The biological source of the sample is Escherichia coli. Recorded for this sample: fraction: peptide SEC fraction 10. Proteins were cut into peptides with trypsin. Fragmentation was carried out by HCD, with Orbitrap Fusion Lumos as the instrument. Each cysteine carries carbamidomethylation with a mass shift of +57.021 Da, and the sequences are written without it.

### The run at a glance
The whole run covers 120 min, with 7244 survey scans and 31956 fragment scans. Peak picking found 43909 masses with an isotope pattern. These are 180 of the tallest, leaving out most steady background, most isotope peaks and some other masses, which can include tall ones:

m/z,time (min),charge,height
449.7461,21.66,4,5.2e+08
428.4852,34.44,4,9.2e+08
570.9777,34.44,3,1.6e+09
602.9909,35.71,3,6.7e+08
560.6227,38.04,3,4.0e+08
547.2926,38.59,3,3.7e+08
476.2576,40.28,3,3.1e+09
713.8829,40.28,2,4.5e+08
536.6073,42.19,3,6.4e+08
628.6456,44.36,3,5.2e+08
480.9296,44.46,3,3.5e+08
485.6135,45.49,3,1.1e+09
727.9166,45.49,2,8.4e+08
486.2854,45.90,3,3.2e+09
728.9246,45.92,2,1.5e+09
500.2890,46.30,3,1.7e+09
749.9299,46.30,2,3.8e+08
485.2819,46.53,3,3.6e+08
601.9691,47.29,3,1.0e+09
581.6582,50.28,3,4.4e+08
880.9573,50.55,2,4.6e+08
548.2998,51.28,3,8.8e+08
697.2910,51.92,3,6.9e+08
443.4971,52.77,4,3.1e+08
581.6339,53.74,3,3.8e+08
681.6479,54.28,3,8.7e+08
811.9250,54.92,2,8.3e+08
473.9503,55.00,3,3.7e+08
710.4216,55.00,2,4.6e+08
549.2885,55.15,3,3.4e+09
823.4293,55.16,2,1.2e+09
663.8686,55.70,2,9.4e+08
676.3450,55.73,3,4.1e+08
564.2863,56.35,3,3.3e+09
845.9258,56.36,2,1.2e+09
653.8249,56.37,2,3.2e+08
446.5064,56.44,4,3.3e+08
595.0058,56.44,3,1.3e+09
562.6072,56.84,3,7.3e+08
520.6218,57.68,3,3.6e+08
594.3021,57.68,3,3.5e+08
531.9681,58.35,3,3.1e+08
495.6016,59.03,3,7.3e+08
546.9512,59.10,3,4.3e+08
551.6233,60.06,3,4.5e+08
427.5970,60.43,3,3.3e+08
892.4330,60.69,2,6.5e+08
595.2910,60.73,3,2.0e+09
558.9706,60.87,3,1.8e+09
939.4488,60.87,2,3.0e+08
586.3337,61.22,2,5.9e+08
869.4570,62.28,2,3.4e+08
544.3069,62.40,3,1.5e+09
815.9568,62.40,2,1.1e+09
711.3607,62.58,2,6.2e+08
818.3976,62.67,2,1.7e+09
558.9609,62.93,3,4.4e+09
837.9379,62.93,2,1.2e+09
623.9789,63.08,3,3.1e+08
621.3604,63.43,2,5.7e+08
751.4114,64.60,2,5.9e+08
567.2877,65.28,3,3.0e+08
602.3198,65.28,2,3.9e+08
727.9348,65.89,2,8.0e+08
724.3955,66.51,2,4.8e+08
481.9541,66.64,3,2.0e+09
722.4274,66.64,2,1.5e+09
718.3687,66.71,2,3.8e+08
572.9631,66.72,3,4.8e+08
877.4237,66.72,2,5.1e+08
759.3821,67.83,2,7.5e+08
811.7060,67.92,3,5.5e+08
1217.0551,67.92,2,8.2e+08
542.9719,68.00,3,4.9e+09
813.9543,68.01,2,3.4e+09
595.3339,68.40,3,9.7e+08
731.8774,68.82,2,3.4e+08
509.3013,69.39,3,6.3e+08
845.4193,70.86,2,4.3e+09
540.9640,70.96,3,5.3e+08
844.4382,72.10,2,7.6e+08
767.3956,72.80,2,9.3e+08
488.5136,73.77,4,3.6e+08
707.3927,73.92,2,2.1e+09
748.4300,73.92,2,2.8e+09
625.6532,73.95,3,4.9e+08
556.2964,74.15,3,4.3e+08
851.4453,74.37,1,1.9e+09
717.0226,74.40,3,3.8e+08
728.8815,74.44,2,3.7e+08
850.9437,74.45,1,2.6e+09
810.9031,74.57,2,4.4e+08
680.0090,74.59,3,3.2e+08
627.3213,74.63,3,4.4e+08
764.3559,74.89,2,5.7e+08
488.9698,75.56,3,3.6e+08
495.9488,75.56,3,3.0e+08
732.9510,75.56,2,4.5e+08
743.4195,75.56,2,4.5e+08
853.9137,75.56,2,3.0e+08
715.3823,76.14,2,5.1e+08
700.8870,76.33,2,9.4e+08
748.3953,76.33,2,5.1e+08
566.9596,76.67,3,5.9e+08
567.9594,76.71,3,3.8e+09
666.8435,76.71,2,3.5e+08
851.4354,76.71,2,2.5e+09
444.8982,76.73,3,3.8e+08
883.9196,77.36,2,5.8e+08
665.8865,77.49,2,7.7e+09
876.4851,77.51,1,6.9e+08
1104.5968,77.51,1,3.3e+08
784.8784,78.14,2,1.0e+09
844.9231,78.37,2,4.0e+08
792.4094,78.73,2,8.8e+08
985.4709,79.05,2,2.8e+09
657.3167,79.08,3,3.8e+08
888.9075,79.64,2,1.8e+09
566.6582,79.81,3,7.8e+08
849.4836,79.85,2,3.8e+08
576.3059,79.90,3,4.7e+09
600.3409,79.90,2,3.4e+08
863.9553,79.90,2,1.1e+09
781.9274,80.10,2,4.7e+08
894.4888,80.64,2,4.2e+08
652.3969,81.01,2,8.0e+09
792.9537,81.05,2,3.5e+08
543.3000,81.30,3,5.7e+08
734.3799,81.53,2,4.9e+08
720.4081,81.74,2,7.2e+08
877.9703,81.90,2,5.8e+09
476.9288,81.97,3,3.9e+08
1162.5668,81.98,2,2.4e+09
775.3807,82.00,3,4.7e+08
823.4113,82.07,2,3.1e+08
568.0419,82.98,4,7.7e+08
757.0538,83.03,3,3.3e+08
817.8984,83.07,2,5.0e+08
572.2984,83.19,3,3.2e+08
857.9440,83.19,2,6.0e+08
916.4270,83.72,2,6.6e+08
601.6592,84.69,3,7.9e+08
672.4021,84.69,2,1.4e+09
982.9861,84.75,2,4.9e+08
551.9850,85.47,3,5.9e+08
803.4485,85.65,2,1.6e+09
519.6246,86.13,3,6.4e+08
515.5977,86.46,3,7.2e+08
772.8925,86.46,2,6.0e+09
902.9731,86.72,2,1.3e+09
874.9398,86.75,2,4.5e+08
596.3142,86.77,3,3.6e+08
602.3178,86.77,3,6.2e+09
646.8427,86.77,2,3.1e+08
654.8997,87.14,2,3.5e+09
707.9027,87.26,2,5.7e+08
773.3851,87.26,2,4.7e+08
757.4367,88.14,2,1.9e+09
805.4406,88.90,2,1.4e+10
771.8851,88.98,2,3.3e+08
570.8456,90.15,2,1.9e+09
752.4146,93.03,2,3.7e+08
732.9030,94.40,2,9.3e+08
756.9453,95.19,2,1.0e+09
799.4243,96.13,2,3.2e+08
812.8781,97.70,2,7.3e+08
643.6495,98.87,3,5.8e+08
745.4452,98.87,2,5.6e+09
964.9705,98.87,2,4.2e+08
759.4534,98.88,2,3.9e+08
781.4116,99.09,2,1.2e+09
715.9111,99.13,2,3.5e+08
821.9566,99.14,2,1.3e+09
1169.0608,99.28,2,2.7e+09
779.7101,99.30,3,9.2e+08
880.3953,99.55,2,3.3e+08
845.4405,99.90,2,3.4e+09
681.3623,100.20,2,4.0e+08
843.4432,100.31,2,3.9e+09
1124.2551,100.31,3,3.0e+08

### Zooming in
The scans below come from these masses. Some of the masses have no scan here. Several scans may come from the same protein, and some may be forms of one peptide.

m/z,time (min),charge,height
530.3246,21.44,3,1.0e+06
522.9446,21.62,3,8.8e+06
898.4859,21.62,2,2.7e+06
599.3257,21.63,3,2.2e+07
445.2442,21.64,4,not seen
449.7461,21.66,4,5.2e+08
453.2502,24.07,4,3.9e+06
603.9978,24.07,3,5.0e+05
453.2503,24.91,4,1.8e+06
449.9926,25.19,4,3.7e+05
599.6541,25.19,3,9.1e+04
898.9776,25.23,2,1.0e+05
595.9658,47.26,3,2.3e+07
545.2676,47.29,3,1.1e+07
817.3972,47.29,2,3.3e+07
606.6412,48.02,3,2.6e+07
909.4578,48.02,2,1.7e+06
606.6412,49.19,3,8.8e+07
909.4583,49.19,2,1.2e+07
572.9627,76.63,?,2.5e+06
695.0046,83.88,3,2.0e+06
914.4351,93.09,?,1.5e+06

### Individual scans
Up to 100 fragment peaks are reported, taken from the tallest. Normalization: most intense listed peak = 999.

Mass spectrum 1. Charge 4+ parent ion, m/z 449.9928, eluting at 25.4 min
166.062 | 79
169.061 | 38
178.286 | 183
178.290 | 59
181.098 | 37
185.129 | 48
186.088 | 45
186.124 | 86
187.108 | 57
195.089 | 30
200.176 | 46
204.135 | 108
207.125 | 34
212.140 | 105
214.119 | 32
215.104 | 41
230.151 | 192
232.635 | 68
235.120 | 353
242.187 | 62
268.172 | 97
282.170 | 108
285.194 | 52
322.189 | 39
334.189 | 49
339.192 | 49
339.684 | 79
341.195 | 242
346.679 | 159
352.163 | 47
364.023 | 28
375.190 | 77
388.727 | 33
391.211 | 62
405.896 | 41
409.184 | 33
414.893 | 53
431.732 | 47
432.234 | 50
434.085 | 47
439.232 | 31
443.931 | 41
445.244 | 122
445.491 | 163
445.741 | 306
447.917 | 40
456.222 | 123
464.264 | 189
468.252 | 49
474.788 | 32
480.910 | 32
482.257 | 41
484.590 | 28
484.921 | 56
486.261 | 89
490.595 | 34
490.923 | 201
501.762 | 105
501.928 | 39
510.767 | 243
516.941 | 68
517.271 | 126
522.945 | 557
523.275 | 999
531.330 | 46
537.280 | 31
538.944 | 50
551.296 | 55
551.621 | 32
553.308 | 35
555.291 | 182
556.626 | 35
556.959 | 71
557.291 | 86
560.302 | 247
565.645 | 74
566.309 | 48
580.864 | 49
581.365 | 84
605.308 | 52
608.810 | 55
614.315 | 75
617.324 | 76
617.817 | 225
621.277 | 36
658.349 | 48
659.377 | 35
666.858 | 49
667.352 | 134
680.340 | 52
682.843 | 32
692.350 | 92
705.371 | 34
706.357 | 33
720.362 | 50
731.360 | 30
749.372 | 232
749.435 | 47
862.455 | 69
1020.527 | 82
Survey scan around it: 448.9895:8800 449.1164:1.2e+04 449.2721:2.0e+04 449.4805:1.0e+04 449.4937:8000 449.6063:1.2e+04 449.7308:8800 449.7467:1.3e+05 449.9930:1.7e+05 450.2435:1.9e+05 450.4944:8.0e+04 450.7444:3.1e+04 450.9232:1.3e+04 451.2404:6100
Leading candidate: TKPHVN(+0.98)VGTIGHVDHGK
ID confidence: 0.98
Competing matches: -
From: Elongation factor Tu (tufA, P0A6N3)
Ion assignments:
- y2-18, 186.124
- y2-17, 187.108
- internal-GH, 195.089
- y2, 204.135
- internal-PH-28, 207.125
- b2-18, 212.140
- internal-VN(+0.98), 215.104
- b2, 230.151
- b4^2, 232.635
- internal-PH, 235.120
- b5^2, 282.170
- internal-PHV, 334.189
- b6^2, 339.684
- y3, 341.195
- y6^2, 346.679
- internal-HVN(+0.98), 352.163
- y7^2, 375.190
- internal-GHVD, 409.184
- b12^3, 414.893
- y8^2, 431.732
- y8^2+i, 432.234
- precursor-18^4, 445.491
- precursor-18^4+i, 445.741
- b13^3, 447.917
- y4, 456.222
- b4, 464.264
- b9^2, 468.252
- y9^2, 482.257
- b14^3, 486.261
- y14^3, 490.923
- y10-18^2, 501.762
- y10^2, 510.767
- y15^3, 523.275
- y5-18, 537.280
- y11-18^2, 551.296
- b11^2, 553.308
- y5, 555.291
- y11^2, 560.302
- internal-PHVN(+0.98)VG, 605.308
- y12-18^2, 608.810
- y12^2, 617.817
- y13-18^2, 658.349
- y13^2, 667.352
- y6, 692.350
- y7-18, 731.360
- y7, 749.372
- y8, 862.455
- y10, 1020.527

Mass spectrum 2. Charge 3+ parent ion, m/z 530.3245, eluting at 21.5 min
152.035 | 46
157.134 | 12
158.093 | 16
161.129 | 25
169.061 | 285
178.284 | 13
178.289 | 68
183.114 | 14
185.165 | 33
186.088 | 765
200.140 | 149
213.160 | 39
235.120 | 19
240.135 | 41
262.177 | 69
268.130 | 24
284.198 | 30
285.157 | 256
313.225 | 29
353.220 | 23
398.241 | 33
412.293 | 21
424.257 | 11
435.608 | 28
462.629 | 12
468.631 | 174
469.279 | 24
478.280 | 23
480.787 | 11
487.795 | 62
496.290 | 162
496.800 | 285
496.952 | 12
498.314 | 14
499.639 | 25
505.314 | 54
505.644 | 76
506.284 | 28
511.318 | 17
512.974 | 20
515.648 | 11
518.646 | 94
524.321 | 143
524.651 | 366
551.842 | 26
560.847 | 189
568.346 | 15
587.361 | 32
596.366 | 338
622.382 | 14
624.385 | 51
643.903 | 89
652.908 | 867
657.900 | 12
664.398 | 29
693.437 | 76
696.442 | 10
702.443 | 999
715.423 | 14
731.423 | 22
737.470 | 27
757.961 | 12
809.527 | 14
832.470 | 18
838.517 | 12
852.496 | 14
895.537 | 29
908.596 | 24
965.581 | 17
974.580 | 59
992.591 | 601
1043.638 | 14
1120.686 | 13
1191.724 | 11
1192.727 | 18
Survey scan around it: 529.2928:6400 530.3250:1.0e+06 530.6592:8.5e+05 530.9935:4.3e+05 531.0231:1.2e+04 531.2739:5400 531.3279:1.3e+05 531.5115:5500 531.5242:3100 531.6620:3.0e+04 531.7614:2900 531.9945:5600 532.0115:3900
Leading candidate: no peptide assigned

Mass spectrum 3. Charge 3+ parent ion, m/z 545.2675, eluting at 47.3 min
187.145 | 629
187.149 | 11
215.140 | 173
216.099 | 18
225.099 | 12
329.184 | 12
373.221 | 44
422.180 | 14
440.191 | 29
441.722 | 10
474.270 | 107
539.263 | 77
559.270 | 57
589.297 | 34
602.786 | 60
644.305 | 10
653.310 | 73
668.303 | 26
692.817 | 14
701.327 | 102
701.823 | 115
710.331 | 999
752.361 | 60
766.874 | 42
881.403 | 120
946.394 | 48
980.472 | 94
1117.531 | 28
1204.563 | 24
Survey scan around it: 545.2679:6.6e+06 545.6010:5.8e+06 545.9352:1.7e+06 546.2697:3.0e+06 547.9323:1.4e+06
Leading candidate: TINTSHVEYDTPTR
ID confidence: 0.99
Competing matches: -
From: Elongation factor Tu (tufA, P0A6N3)
Ion assignments:
- a2, 187.145
- b2, 215.140
- internal-NT, 216.099
- internal-SH, 225.099
- b3, 329.184
- y3, 373.221
- internal-NTSH, 440.191
- b8^2, 441.722
- y4, 474.270
- precursor-18^3, 539.263
- y9^2, 559.270
- y5, 589.297
- y10^2, 602.786
- y11-18^2, 644.305
- y11^2, 653.310
- y12-18^2, 701.327
- y12-17^2, 701.823
- y12^2, 710.331
- y6, 752.361
- y13^2, 766.874
- y7, 881.403
- y8, 980.472
- y9, 1117.531
- y10, 1204.563

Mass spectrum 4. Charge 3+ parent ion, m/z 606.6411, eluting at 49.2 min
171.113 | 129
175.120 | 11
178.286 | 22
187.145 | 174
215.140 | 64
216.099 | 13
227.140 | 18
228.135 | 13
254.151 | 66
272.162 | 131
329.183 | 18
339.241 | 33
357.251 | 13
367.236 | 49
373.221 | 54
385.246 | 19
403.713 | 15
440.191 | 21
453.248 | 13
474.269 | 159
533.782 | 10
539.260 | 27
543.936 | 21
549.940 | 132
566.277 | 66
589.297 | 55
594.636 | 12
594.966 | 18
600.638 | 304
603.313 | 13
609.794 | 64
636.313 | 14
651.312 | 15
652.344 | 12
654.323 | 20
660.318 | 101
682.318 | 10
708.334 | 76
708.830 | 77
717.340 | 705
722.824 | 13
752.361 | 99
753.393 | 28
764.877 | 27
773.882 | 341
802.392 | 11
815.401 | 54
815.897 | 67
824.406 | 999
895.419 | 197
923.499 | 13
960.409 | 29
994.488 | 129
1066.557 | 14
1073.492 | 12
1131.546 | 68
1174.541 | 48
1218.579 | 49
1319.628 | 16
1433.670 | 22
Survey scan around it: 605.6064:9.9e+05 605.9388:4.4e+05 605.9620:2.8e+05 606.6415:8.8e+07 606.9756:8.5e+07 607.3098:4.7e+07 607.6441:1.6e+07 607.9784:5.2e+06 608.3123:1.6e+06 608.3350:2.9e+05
Compared with scan 3, the neutral mass is about 184.12 Da heavier. Shared peaks include scan 3's y3, y4, y5 and y6. Shifted by that mass, divided by the ion's charge: that scan's b8^2 to 533.782 (b10^2 here).
Leading candidate: GITINTSHVE(+14.02)YDTPTR
ID confidence: 0.90
Competing matches: -
From: Elongation factor Tu (tufA, P0A6N3)
Ion assignments:
- b2, 171.113
- y1, 175.120
- internal-IT-28, 187.145
- internal-IT, 215.140
- internal-NT, 216.099
- internal-IN, 228.135
- b3-18, 254.151
- b3, 272.162
- internal-TIN, 329.183
- a4, 357.251
- b4-18, 367.236
- y3, 373.221
- b4, 385.246
- b8-18^2, 403.713
- internal-NTSH, 440.191
- b9-18^2, 453.248
- y4, 474.269
- b10^2, 533.782
- y14^3, 549.940
- y9^2, 566.277
- y5, 589.297
- precursor-18^3, 600.638
- y10^2, 609.794
- y11-18^2, 651.312
- y11^2, 660.318
- y12-18^2, 708.334
- y12-17^2, 708.830
- y12^2, 717.340
- y6, 752.361
- y13-18^2, 764.877
- y13^2, 773.882
- y14-18^2, 815.401
- y14-17^2, 815.897
- y14^2, 824.406
- y7, 895.419
- b9, 923.499
- y8, 994.488
- b10, 1066.557
- y9, 1131.546
- y10, 1218.579
- y11, 1319.628
- y12, 1433.670

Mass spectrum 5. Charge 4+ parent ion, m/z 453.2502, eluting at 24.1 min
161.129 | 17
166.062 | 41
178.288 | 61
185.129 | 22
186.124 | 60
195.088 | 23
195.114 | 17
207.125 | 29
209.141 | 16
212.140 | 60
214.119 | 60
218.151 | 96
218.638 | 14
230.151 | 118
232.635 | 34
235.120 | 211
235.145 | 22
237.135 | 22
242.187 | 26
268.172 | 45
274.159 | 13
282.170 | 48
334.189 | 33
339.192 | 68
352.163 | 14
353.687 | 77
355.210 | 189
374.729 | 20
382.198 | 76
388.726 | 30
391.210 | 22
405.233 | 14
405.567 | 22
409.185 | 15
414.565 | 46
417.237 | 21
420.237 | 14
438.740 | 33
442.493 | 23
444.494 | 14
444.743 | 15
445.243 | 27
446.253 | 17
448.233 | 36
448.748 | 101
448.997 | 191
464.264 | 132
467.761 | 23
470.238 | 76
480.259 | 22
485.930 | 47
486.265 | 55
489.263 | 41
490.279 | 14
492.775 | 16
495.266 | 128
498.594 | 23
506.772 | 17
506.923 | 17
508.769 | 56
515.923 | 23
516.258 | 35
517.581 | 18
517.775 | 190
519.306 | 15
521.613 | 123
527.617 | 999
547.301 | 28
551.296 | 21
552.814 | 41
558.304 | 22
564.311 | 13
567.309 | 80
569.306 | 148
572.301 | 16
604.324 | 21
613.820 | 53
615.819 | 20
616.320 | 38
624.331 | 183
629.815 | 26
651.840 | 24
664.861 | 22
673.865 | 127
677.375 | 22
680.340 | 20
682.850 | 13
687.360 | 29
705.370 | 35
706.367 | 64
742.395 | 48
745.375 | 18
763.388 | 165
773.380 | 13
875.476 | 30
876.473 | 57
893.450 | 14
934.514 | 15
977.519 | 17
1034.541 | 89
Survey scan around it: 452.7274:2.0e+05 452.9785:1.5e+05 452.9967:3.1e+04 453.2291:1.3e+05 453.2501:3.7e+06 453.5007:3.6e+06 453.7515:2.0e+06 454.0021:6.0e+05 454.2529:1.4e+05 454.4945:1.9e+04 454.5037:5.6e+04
Leading candidate: unassigned

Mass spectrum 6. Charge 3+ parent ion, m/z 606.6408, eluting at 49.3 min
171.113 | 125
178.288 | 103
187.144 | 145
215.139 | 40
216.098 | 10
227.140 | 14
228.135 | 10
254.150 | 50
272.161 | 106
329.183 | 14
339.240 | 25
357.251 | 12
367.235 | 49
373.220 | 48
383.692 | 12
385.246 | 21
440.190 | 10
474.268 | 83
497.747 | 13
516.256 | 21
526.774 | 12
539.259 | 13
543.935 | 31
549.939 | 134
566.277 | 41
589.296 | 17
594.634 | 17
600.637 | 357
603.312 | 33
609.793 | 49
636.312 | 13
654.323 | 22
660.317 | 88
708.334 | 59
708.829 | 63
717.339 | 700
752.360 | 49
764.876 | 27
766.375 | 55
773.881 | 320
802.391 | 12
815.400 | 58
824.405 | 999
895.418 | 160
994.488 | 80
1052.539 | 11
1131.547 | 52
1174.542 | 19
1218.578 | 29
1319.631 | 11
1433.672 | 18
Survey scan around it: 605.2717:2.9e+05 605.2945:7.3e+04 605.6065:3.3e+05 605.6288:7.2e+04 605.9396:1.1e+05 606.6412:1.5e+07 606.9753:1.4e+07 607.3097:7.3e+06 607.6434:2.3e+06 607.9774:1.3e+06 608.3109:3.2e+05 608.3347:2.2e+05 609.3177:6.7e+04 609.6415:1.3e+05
Leading candidate: not identified

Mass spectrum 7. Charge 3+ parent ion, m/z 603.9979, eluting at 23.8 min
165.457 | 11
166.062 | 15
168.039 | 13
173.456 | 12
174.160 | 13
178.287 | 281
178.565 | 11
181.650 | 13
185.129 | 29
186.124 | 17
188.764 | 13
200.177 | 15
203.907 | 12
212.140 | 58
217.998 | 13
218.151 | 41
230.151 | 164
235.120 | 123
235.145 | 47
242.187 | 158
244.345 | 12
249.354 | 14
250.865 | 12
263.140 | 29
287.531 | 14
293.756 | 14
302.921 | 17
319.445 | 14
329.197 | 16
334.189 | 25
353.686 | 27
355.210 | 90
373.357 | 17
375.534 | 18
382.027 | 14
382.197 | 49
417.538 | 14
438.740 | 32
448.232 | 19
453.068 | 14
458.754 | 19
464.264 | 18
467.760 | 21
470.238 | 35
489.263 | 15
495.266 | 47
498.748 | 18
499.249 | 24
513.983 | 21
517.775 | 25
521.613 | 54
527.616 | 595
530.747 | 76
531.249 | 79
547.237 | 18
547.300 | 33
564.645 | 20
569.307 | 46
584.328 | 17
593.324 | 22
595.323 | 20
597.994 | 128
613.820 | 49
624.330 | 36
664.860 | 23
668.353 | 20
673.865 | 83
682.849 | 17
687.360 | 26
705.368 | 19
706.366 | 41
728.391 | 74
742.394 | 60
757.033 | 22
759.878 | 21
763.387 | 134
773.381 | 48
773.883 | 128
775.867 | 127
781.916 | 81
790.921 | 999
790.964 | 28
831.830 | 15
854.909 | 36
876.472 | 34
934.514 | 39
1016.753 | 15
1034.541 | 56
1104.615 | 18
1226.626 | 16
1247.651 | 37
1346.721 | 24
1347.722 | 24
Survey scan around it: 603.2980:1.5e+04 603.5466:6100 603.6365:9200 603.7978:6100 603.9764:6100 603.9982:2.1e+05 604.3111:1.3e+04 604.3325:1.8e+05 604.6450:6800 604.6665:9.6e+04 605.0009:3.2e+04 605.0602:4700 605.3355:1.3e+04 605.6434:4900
Leading candidate: no peptide assigned

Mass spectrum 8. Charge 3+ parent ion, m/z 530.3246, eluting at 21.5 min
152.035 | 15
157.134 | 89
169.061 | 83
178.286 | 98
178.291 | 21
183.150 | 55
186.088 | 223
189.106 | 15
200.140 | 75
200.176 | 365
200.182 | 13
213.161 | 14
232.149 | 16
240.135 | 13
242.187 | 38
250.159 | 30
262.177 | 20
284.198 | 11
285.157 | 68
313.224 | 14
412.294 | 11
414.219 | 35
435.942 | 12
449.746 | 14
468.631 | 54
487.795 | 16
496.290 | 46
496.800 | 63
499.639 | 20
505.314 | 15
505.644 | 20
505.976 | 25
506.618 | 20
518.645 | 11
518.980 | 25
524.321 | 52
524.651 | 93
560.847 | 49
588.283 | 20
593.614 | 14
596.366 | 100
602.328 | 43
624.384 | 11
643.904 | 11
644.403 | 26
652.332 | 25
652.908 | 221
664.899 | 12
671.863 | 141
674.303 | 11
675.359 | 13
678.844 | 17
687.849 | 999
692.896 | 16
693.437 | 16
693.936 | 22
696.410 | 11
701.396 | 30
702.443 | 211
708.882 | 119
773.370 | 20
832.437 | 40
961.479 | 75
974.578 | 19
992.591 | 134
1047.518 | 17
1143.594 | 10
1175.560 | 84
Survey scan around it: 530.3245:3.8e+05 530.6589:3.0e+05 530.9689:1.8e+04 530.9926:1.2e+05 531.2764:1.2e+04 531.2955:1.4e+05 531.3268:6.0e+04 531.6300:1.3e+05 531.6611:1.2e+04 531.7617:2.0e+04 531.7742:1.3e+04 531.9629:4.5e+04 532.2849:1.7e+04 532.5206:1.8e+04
Leading candidate: not identified

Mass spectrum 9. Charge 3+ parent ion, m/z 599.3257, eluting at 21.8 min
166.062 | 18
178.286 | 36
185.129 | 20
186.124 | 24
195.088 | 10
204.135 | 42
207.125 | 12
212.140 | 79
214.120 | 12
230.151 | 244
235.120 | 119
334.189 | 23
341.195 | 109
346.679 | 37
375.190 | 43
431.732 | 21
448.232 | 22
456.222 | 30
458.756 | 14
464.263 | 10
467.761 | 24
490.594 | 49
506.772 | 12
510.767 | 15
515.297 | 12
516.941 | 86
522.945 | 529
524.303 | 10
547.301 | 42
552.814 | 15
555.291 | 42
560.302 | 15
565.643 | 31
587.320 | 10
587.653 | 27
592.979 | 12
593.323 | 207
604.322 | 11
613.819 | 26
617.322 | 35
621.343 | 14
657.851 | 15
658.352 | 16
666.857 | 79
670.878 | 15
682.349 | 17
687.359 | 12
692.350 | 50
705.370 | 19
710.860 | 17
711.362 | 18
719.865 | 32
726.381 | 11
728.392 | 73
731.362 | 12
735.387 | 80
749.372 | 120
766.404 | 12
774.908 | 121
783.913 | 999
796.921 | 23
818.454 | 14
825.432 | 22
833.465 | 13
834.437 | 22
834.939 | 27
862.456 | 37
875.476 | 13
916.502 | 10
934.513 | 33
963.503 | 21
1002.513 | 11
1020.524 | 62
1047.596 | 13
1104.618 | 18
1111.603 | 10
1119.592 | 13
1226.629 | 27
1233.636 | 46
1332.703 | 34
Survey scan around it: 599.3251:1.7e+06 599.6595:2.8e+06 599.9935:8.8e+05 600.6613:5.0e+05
Relative to scan 1, this peptide measures about 0.99 Da lighter. Shared peaks include that scan's y6^2, y7, y7^2, y8, y8^2, y10, y10^2 and y11^2. Moved by the same mass, divided by the ion's charge: that scan's b9^2 to 467.761, b11^2 to 552.814, y12^2 to 617.322, y13^2 to 666.857, y14^3 to 490.594.
Leading candidate: TKPHVNVGTIGHVDHGK
ID confidence: 0.99
Competing matches: -
From: Elongation factor Tu (tufA, P0A6N3)
Ion assignments:
- y2-18, 186.124
- internal-GH, 195.088
- y2, 204.135
- internal-PH-28, 207.125
- b2-18, 212.140
- internal-VN, 214.120
- b2, 230.151
- internal-PH, 235.120
- internal-PHV, 334.189
- y3, 341.195
- y6^2, 346.679
- y7^2, 375.190
- y8^2, 431.732
- internal-PHVN, 448.232
- y4, 456.222
- b9-18^2, 458.756
- b4, 464.263
- b9^2, 467.761
- y14^3, 490.594
- y10^2, 510.767
- b10-18^2, 515.297
- y15^3, 522.945
- b10^2, 524.303
- internal-PHVNV, 547.301
- b11^2, 552.814
- y5, 555.291
- y11^2, 560.302
- y16^3, 565.643
- precursor-18^3, 593.323
- internal-PHVNVG, 604.322
- y12^2, 617.322
- b12^2, 621.343
- y13-18^2, 657.851
- y13-18^2+i, 658.352
- y13^2, 666.857
- b13^2, 670.878
- y6, 692.350
- y14-18^2, 726.381
- b14^2, 728.392
- y7-18, 731.362
- y14^2, 735.387
- y7, 749.372
- y15-18^2, 774.908
- y15^2, 783.913
- b15^2, 796.921
- b16^2, 825.432
- b8, 833.465
- y8, 862.456
- b9-18, 916.502
- b9, 934.513
- y9, 963.503
- y10-18, 1002.513
- y10, 1020.524
- b10, 1047.596
- b11, 1104.618
- y11, 1119.592
- y12, 1233.636
- y13, 1332.703

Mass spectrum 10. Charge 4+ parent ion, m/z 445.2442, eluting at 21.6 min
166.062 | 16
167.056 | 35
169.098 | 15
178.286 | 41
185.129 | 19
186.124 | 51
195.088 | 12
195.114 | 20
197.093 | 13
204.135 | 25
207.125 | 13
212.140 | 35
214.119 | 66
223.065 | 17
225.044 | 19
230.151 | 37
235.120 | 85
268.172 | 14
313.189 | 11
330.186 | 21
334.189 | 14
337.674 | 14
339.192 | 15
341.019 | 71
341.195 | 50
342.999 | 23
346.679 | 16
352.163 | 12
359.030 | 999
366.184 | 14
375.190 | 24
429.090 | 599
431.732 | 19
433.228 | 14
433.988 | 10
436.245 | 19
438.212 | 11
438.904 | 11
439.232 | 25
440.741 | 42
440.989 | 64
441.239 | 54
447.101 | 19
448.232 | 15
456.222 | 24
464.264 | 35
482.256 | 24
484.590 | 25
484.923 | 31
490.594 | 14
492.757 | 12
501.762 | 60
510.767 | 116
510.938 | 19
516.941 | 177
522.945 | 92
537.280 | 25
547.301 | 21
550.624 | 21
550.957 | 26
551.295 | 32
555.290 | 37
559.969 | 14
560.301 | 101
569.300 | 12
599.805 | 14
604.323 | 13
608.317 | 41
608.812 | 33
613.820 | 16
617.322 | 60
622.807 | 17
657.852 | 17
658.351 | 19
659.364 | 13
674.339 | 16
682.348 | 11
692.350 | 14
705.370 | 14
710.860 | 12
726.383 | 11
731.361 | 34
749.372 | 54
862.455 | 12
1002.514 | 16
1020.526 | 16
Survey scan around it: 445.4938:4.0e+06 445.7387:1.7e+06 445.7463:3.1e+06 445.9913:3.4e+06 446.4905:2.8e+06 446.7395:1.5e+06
Leading candidate: none found

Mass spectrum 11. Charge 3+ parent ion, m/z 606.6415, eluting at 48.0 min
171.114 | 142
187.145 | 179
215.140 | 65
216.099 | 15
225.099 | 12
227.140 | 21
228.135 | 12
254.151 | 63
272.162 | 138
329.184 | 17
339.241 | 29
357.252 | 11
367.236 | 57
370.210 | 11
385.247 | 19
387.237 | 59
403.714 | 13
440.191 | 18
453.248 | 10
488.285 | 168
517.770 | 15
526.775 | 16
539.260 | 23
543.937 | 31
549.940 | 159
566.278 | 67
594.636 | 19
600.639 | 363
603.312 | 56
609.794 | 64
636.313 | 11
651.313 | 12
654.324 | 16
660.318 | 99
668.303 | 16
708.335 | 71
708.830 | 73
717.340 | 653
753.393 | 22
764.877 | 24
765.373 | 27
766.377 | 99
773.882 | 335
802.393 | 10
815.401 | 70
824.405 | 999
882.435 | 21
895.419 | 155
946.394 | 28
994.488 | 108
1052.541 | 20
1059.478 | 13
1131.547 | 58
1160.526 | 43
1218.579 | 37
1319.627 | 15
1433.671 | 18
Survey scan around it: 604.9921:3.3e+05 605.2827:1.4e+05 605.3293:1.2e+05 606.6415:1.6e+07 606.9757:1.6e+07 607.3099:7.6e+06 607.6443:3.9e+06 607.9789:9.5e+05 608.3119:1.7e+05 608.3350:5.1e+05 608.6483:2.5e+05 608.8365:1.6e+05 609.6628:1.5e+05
Same precursor as scan 4. A modification may sit on another residue here, which would move the fragments between the two sites. The peaks in common include that scan's y10^2, y11, y11^2, y12, y12^2, y13^2, y14^2 and y14^3.
Leading candidate: GITINTSHVEYDTPTR(+14.02)
ID confidence: 0.85
Competing matches: -
From: Elongation factor Tu (tufA, P0A6N3)
Ion assignments:
- b2, 171.114
- internal-IT-28, 187.145
- internal-IT, 215.140
- internal-NT, 216.099
- internal-SH, 225.099
- internal-IN, 228.135
- b3-18, 254.151
- b3, 272.162
- internal-TIN, 329.184
- a4, 357.252
- b4-18, 367.236
- y3-17, 370.210
- b4, 385.247
- y3, 387.237
- b8-18^2, 403.714
- internal-NTSH, 440.191
- b9-18^2, 453.248
- y4, 488.285
- b10-18^2, 517.770
- b10^2, 526.775
- y14^3, 549.940
- y9^2, 566.278
- precursor-18^3, 600.639
- y5, 603.312
- y10^2, 609.794
- y11-18^2, 651.313
- y11^2, 660.318
- y12-18^2, 708.335
- y12-17^2, 708.830
- y12^2, 717.340
- b14^2, 764.877
- y13-17^2, 765.373
- y6, 766.377
- y13^2, 773.882
- b15^2, 815.401
- y14^2, 824.405
- y7, 895.419
- y8, 994.488
- b10, 1052.541
- y9, 1131.547
- y10, 1218.579
- y11, 1319.627
- y12, 1433.671

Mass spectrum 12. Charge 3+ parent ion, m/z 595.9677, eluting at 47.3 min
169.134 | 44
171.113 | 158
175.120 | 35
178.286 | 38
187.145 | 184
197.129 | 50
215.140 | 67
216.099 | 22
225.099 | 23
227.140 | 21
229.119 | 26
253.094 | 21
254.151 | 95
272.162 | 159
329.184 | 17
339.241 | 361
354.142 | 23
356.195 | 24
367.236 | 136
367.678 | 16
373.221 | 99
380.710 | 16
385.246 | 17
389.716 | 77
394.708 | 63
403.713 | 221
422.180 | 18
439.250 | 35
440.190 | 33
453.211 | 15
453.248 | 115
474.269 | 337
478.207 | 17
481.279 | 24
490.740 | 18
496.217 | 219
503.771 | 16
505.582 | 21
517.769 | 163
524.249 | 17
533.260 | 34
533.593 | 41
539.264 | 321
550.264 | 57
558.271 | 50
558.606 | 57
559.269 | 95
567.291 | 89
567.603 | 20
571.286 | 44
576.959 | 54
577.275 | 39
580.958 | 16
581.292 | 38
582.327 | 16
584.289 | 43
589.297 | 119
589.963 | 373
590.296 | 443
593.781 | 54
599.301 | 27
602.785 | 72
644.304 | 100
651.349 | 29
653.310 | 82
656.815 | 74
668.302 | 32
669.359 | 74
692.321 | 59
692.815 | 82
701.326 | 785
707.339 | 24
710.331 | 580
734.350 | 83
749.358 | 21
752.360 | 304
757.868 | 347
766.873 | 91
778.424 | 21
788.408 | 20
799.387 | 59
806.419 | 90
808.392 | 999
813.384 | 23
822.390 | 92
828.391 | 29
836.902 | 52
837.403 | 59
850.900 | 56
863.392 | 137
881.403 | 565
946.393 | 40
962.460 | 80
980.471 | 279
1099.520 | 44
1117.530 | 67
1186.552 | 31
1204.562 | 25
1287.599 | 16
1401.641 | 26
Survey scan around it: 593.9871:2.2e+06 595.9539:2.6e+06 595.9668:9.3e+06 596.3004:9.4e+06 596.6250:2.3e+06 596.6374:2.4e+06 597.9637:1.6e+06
Against scan 4, the neutral mass is about 32.02 Da lighter. Shared peaks include scan 4's b2, b3, b4, y1, y3, y4, y5 and y6. Moved by the same mass, divided by the ion's charge: that scan's b10^2 to 517.769, y11 to 1287.599, y11^2 to 644.304, y12 to 1401.641, y12^2 to 701.326.
Leading candidate: GITINT(-18.01)SHVEYDTPTR
ID confidence: 0.65
Competing matches: GITINTS(-18.01)HVEYDTPTR (confidence 0.25)
From: Elongation factor Tu (tufA, P0A6N3)
Ion assignments (top candidate):
- b2, 171.113
- y1, 175.120
- internal-IT-28, 187.145
- internal-IT-18, 197.129
- internal-IT, 215.140
- internal-SH, 225.099
- internal-VE, 229.119
- b3-18, 254.151
- b3, 272.162
- internal-TIN, 329.184
- y3-17, 356.195
- b4-18, 367.236
- y6-18^2, 367.678
- y3, 373.221
- b4, 385.246
- b8-18^2, 394.708
- b8^2, 403.713
- internal-NT(-18.01)SH, 422.180
- internal-SHVE, 453.211
- b9^2, 453.248
- y4, 474.269
- b5-18, 481.279
- y8^2, 490.740
- y13^3, 505.582
- b10^2, 517.769
- y14^3, 539.264
- y9-18^2, 550.264
- y9^2, 559.269
- y5-18, 571.286
- y15^3, 576.959
- b6, 582.327
- y5, 589.297
- precursor-18^3, 589.963
- precursor-17^3, 590.296
- y10-18^2, 593.781
- b11^2, 599.301
- y10^2, 602.785
- y11^2, 644.304
- b7-18, 651.349
- b12^2, 656.815
- b7, 669.359
- y12-18^2, 692.321
- y12-17^2, 692.815
- y12^2, 701.326
- b13^2, 707.339
- y6-18, 734.350
- y13-17^2, 749.358
- y6, 752.360
- y13^2, 757.868
- a8, 778.424
- b8-18, 788.408
- y14-18^2, 799.387
- b8, 806.419
- y14^2, 808.392
- y7-18, 863.392
- y7, 881.403
- y8-18, 962.460
- y8, 980.471
- y9-18, 1099.520
- y9, 1117.530
- y10-18, 1186.552
- y10, 1204.562
- y11, 1287.599
- y12, 1401.641

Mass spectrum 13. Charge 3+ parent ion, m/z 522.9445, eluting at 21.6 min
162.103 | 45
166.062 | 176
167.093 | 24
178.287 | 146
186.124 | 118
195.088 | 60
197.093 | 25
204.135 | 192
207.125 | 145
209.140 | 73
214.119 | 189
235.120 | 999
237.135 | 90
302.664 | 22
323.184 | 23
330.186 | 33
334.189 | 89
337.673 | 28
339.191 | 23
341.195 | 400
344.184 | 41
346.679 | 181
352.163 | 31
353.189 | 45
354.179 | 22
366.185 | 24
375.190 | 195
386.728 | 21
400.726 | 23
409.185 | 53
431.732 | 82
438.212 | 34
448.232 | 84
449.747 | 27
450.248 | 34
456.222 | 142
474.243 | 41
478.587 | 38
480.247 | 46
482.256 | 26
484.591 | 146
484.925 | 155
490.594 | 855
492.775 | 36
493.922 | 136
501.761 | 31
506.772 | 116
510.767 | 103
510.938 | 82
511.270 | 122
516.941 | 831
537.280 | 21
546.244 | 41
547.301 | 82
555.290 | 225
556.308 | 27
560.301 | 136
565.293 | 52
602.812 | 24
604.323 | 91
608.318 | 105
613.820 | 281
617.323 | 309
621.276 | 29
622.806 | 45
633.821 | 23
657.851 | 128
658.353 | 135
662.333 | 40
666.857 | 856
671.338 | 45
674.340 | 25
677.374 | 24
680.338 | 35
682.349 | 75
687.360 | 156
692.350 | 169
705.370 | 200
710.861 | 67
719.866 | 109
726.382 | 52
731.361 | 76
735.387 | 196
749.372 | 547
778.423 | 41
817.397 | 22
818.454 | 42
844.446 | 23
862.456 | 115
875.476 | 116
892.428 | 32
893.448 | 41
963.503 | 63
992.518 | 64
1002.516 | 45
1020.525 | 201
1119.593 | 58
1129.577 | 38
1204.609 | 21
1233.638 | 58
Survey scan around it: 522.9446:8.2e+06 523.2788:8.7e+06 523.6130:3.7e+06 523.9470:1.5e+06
Against scan 9, this peptide measures about 229.14 Da lighter. Recurring here: that scan's y10^2, y11, y11^2, y12, y12^2, y13^2, y14^2 and y14^3. Shifted by that mass, divided by the ion's charge: that scan's b4 to 235.120 (b2 here), b8 to 604.323 (b6 here), b9 to 705.370 (b7 here), b9^2 to 353.189 (b7^2 here), b10 to 818.454 (b8 here).
Leading candidate: PHVNVGTIGHVDHGK
ID confidence: 0.99
Competing matches: -
From: Elongation factor Tu (tufA, P0A6N3)
Ion assignments:
- internal-GH-28, 167.093
- y2-18, 186.124
- internal-GH, 195.088
- y2, 204.135
- a2, 207.125
- internal-HV-28, 209.140
- internal-VN, 214.119
- b2, 235.120
- internal-HV, 237.135
- b6^2, 302.664
- y3-18, 323.184
- b3, 334.189
- y6-18^2, 337.673
- y3, 341.195
- b7-18^2, 344.184
- y6^2, 346.679
- internal-HVD, 352.163
- b7^2, 353.189
- y7-18^2, 366.185
- y7^2, 375.190
- b8-18^2, 400.726
- internal-GHVD, 409.185
- y8^2, 431.732
- y4-18, 438.212
- b4, 448.232
- internal-HVNV, 450.248
- y4, 456.222
- y9^2, 482.256
- y14^3, 490.594
- y10-18^2, 501.761
- b10^2, 506.772
- y10^2, 510.767
- y10^2+i, 511.270
- precursor-18^3, 516.941
- y5-18, 537.280
- b5, 547.301
- y5, 555.290
- b11^2, 556.308
- y11^2, 560.301
- b6, 604.323
- y12-18^2, 608.318
- b12^2, 613.820
- y12^2, 617.323
- y13-18^2, 657.851
- y13-18^2+i, 658.353
- y13^2, 666.857
- y6-18, 674.340
- a7, 677.374
- b13^2, 682.349
- b7-18, 687.360
- y6, 692.350
- b7, 705.370
- b14^2, 710.861
- y14-18^2, 726.382
- y7-18, 731.361
- y14^2, 735.387
- y7, 749.372
- b8, 818.454
- y8-18, 844.446
- y8, 862.456
- b9, 875.476
- y9, 963.503
- y10-18, 1002.516
- y10, 1020.525
- y11, 1119.593
- y12, 1233.638

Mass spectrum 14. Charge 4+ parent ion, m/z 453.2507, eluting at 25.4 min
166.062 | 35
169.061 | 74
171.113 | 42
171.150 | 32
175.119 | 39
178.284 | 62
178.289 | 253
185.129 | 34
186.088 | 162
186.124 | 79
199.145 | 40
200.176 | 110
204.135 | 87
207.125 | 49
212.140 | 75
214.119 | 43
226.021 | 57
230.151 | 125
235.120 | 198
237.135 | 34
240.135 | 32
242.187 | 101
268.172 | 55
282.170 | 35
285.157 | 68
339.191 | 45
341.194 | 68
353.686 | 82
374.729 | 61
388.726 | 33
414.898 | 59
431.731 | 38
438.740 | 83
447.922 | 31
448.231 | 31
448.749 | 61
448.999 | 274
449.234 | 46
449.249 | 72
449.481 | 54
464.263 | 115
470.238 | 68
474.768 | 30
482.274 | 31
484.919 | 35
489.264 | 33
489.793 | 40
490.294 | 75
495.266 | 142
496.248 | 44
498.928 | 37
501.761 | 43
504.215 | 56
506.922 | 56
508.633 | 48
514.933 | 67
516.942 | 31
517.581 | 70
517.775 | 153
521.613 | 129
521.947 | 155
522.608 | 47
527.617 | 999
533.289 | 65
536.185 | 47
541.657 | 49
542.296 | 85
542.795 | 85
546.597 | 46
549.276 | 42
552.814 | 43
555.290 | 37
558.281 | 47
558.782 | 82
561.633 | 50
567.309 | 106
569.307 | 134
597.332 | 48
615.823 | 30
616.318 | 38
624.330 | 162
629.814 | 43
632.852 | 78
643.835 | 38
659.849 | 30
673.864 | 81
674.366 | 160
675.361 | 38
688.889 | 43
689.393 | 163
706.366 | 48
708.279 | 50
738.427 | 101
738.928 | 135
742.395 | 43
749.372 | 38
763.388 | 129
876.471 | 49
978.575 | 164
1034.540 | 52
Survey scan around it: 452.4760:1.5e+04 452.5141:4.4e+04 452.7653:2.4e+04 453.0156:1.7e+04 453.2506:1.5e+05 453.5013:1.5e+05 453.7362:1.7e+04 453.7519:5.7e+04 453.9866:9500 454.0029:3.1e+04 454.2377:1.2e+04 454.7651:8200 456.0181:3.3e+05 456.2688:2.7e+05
Leading candidate: no reliable match

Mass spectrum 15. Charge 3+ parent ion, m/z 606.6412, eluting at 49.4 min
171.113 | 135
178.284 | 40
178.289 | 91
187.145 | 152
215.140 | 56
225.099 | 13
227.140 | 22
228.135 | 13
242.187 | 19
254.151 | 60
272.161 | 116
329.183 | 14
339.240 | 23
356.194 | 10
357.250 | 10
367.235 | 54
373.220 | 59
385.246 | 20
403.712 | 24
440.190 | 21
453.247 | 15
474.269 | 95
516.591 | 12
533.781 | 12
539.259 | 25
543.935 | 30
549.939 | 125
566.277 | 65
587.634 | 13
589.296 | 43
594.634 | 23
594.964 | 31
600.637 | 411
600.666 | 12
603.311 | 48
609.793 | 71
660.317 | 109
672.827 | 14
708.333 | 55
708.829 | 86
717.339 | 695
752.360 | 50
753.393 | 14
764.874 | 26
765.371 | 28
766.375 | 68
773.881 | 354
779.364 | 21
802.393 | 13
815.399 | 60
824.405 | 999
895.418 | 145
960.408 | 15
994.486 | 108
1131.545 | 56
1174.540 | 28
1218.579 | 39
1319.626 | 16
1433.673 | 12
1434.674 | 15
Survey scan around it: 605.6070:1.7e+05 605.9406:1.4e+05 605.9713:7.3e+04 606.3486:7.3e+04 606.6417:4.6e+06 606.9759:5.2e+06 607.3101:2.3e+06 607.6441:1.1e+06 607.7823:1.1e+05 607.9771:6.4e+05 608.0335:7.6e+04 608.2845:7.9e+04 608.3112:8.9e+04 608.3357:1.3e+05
Leading candidate: no confident match

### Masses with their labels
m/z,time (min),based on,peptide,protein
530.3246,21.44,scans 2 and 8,unlabelled,-
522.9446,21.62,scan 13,PHVNVGTIGHVDHGK,tufA
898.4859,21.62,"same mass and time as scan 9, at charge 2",TKPHVNVGTIGHVDHGK,tufA
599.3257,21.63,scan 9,TKPHVNVGTIGHVDHGK,tufA
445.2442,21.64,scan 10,unlabelled,-
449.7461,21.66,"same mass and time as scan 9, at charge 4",TKPHVNVGTIGHVDHGK,tufA
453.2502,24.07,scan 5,unlabelled,-
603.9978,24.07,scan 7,unlabelled,-
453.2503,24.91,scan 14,unlabelled,-
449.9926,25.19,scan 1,TKPHVN(+0.98)VGTIGHVDHGK,tufA
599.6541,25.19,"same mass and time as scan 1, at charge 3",TKPHVN(+0.98)VGTIGHVDHGK,tufA
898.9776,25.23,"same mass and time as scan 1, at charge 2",TKPHVN(+0.98)VGTIGHVDHGK,tufA
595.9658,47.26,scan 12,GITINT(-18.01)SHVEYDTPTR (site uncertain),tufA
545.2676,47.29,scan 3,TINTSHVEYDTPTR,tufA
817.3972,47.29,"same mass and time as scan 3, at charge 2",TINTSHVEYDTPTR,tufA
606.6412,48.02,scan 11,GITINTSHVEYDTPTR(+14.02),tufA
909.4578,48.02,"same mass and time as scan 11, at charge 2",GITINTSHVEYDTPTR(+14.02),tufA
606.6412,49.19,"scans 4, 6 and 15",GITINTSHVE(+14.02)YDTPTR,tufA
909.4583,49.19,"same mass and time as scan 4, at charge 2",GITINTSHVE(+14.02)YDTPTR,tufA
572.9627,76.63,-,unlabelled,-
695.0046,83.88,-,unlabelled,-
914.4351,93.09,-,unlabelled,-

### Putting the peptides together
- Scans 1, 3, 4, 9, 11, 12 and 13: 4 peptides of Elongation factor Tu (tufA, P0A6N3). These scans cover residues 9-25 and 60-75 of its 394 residues.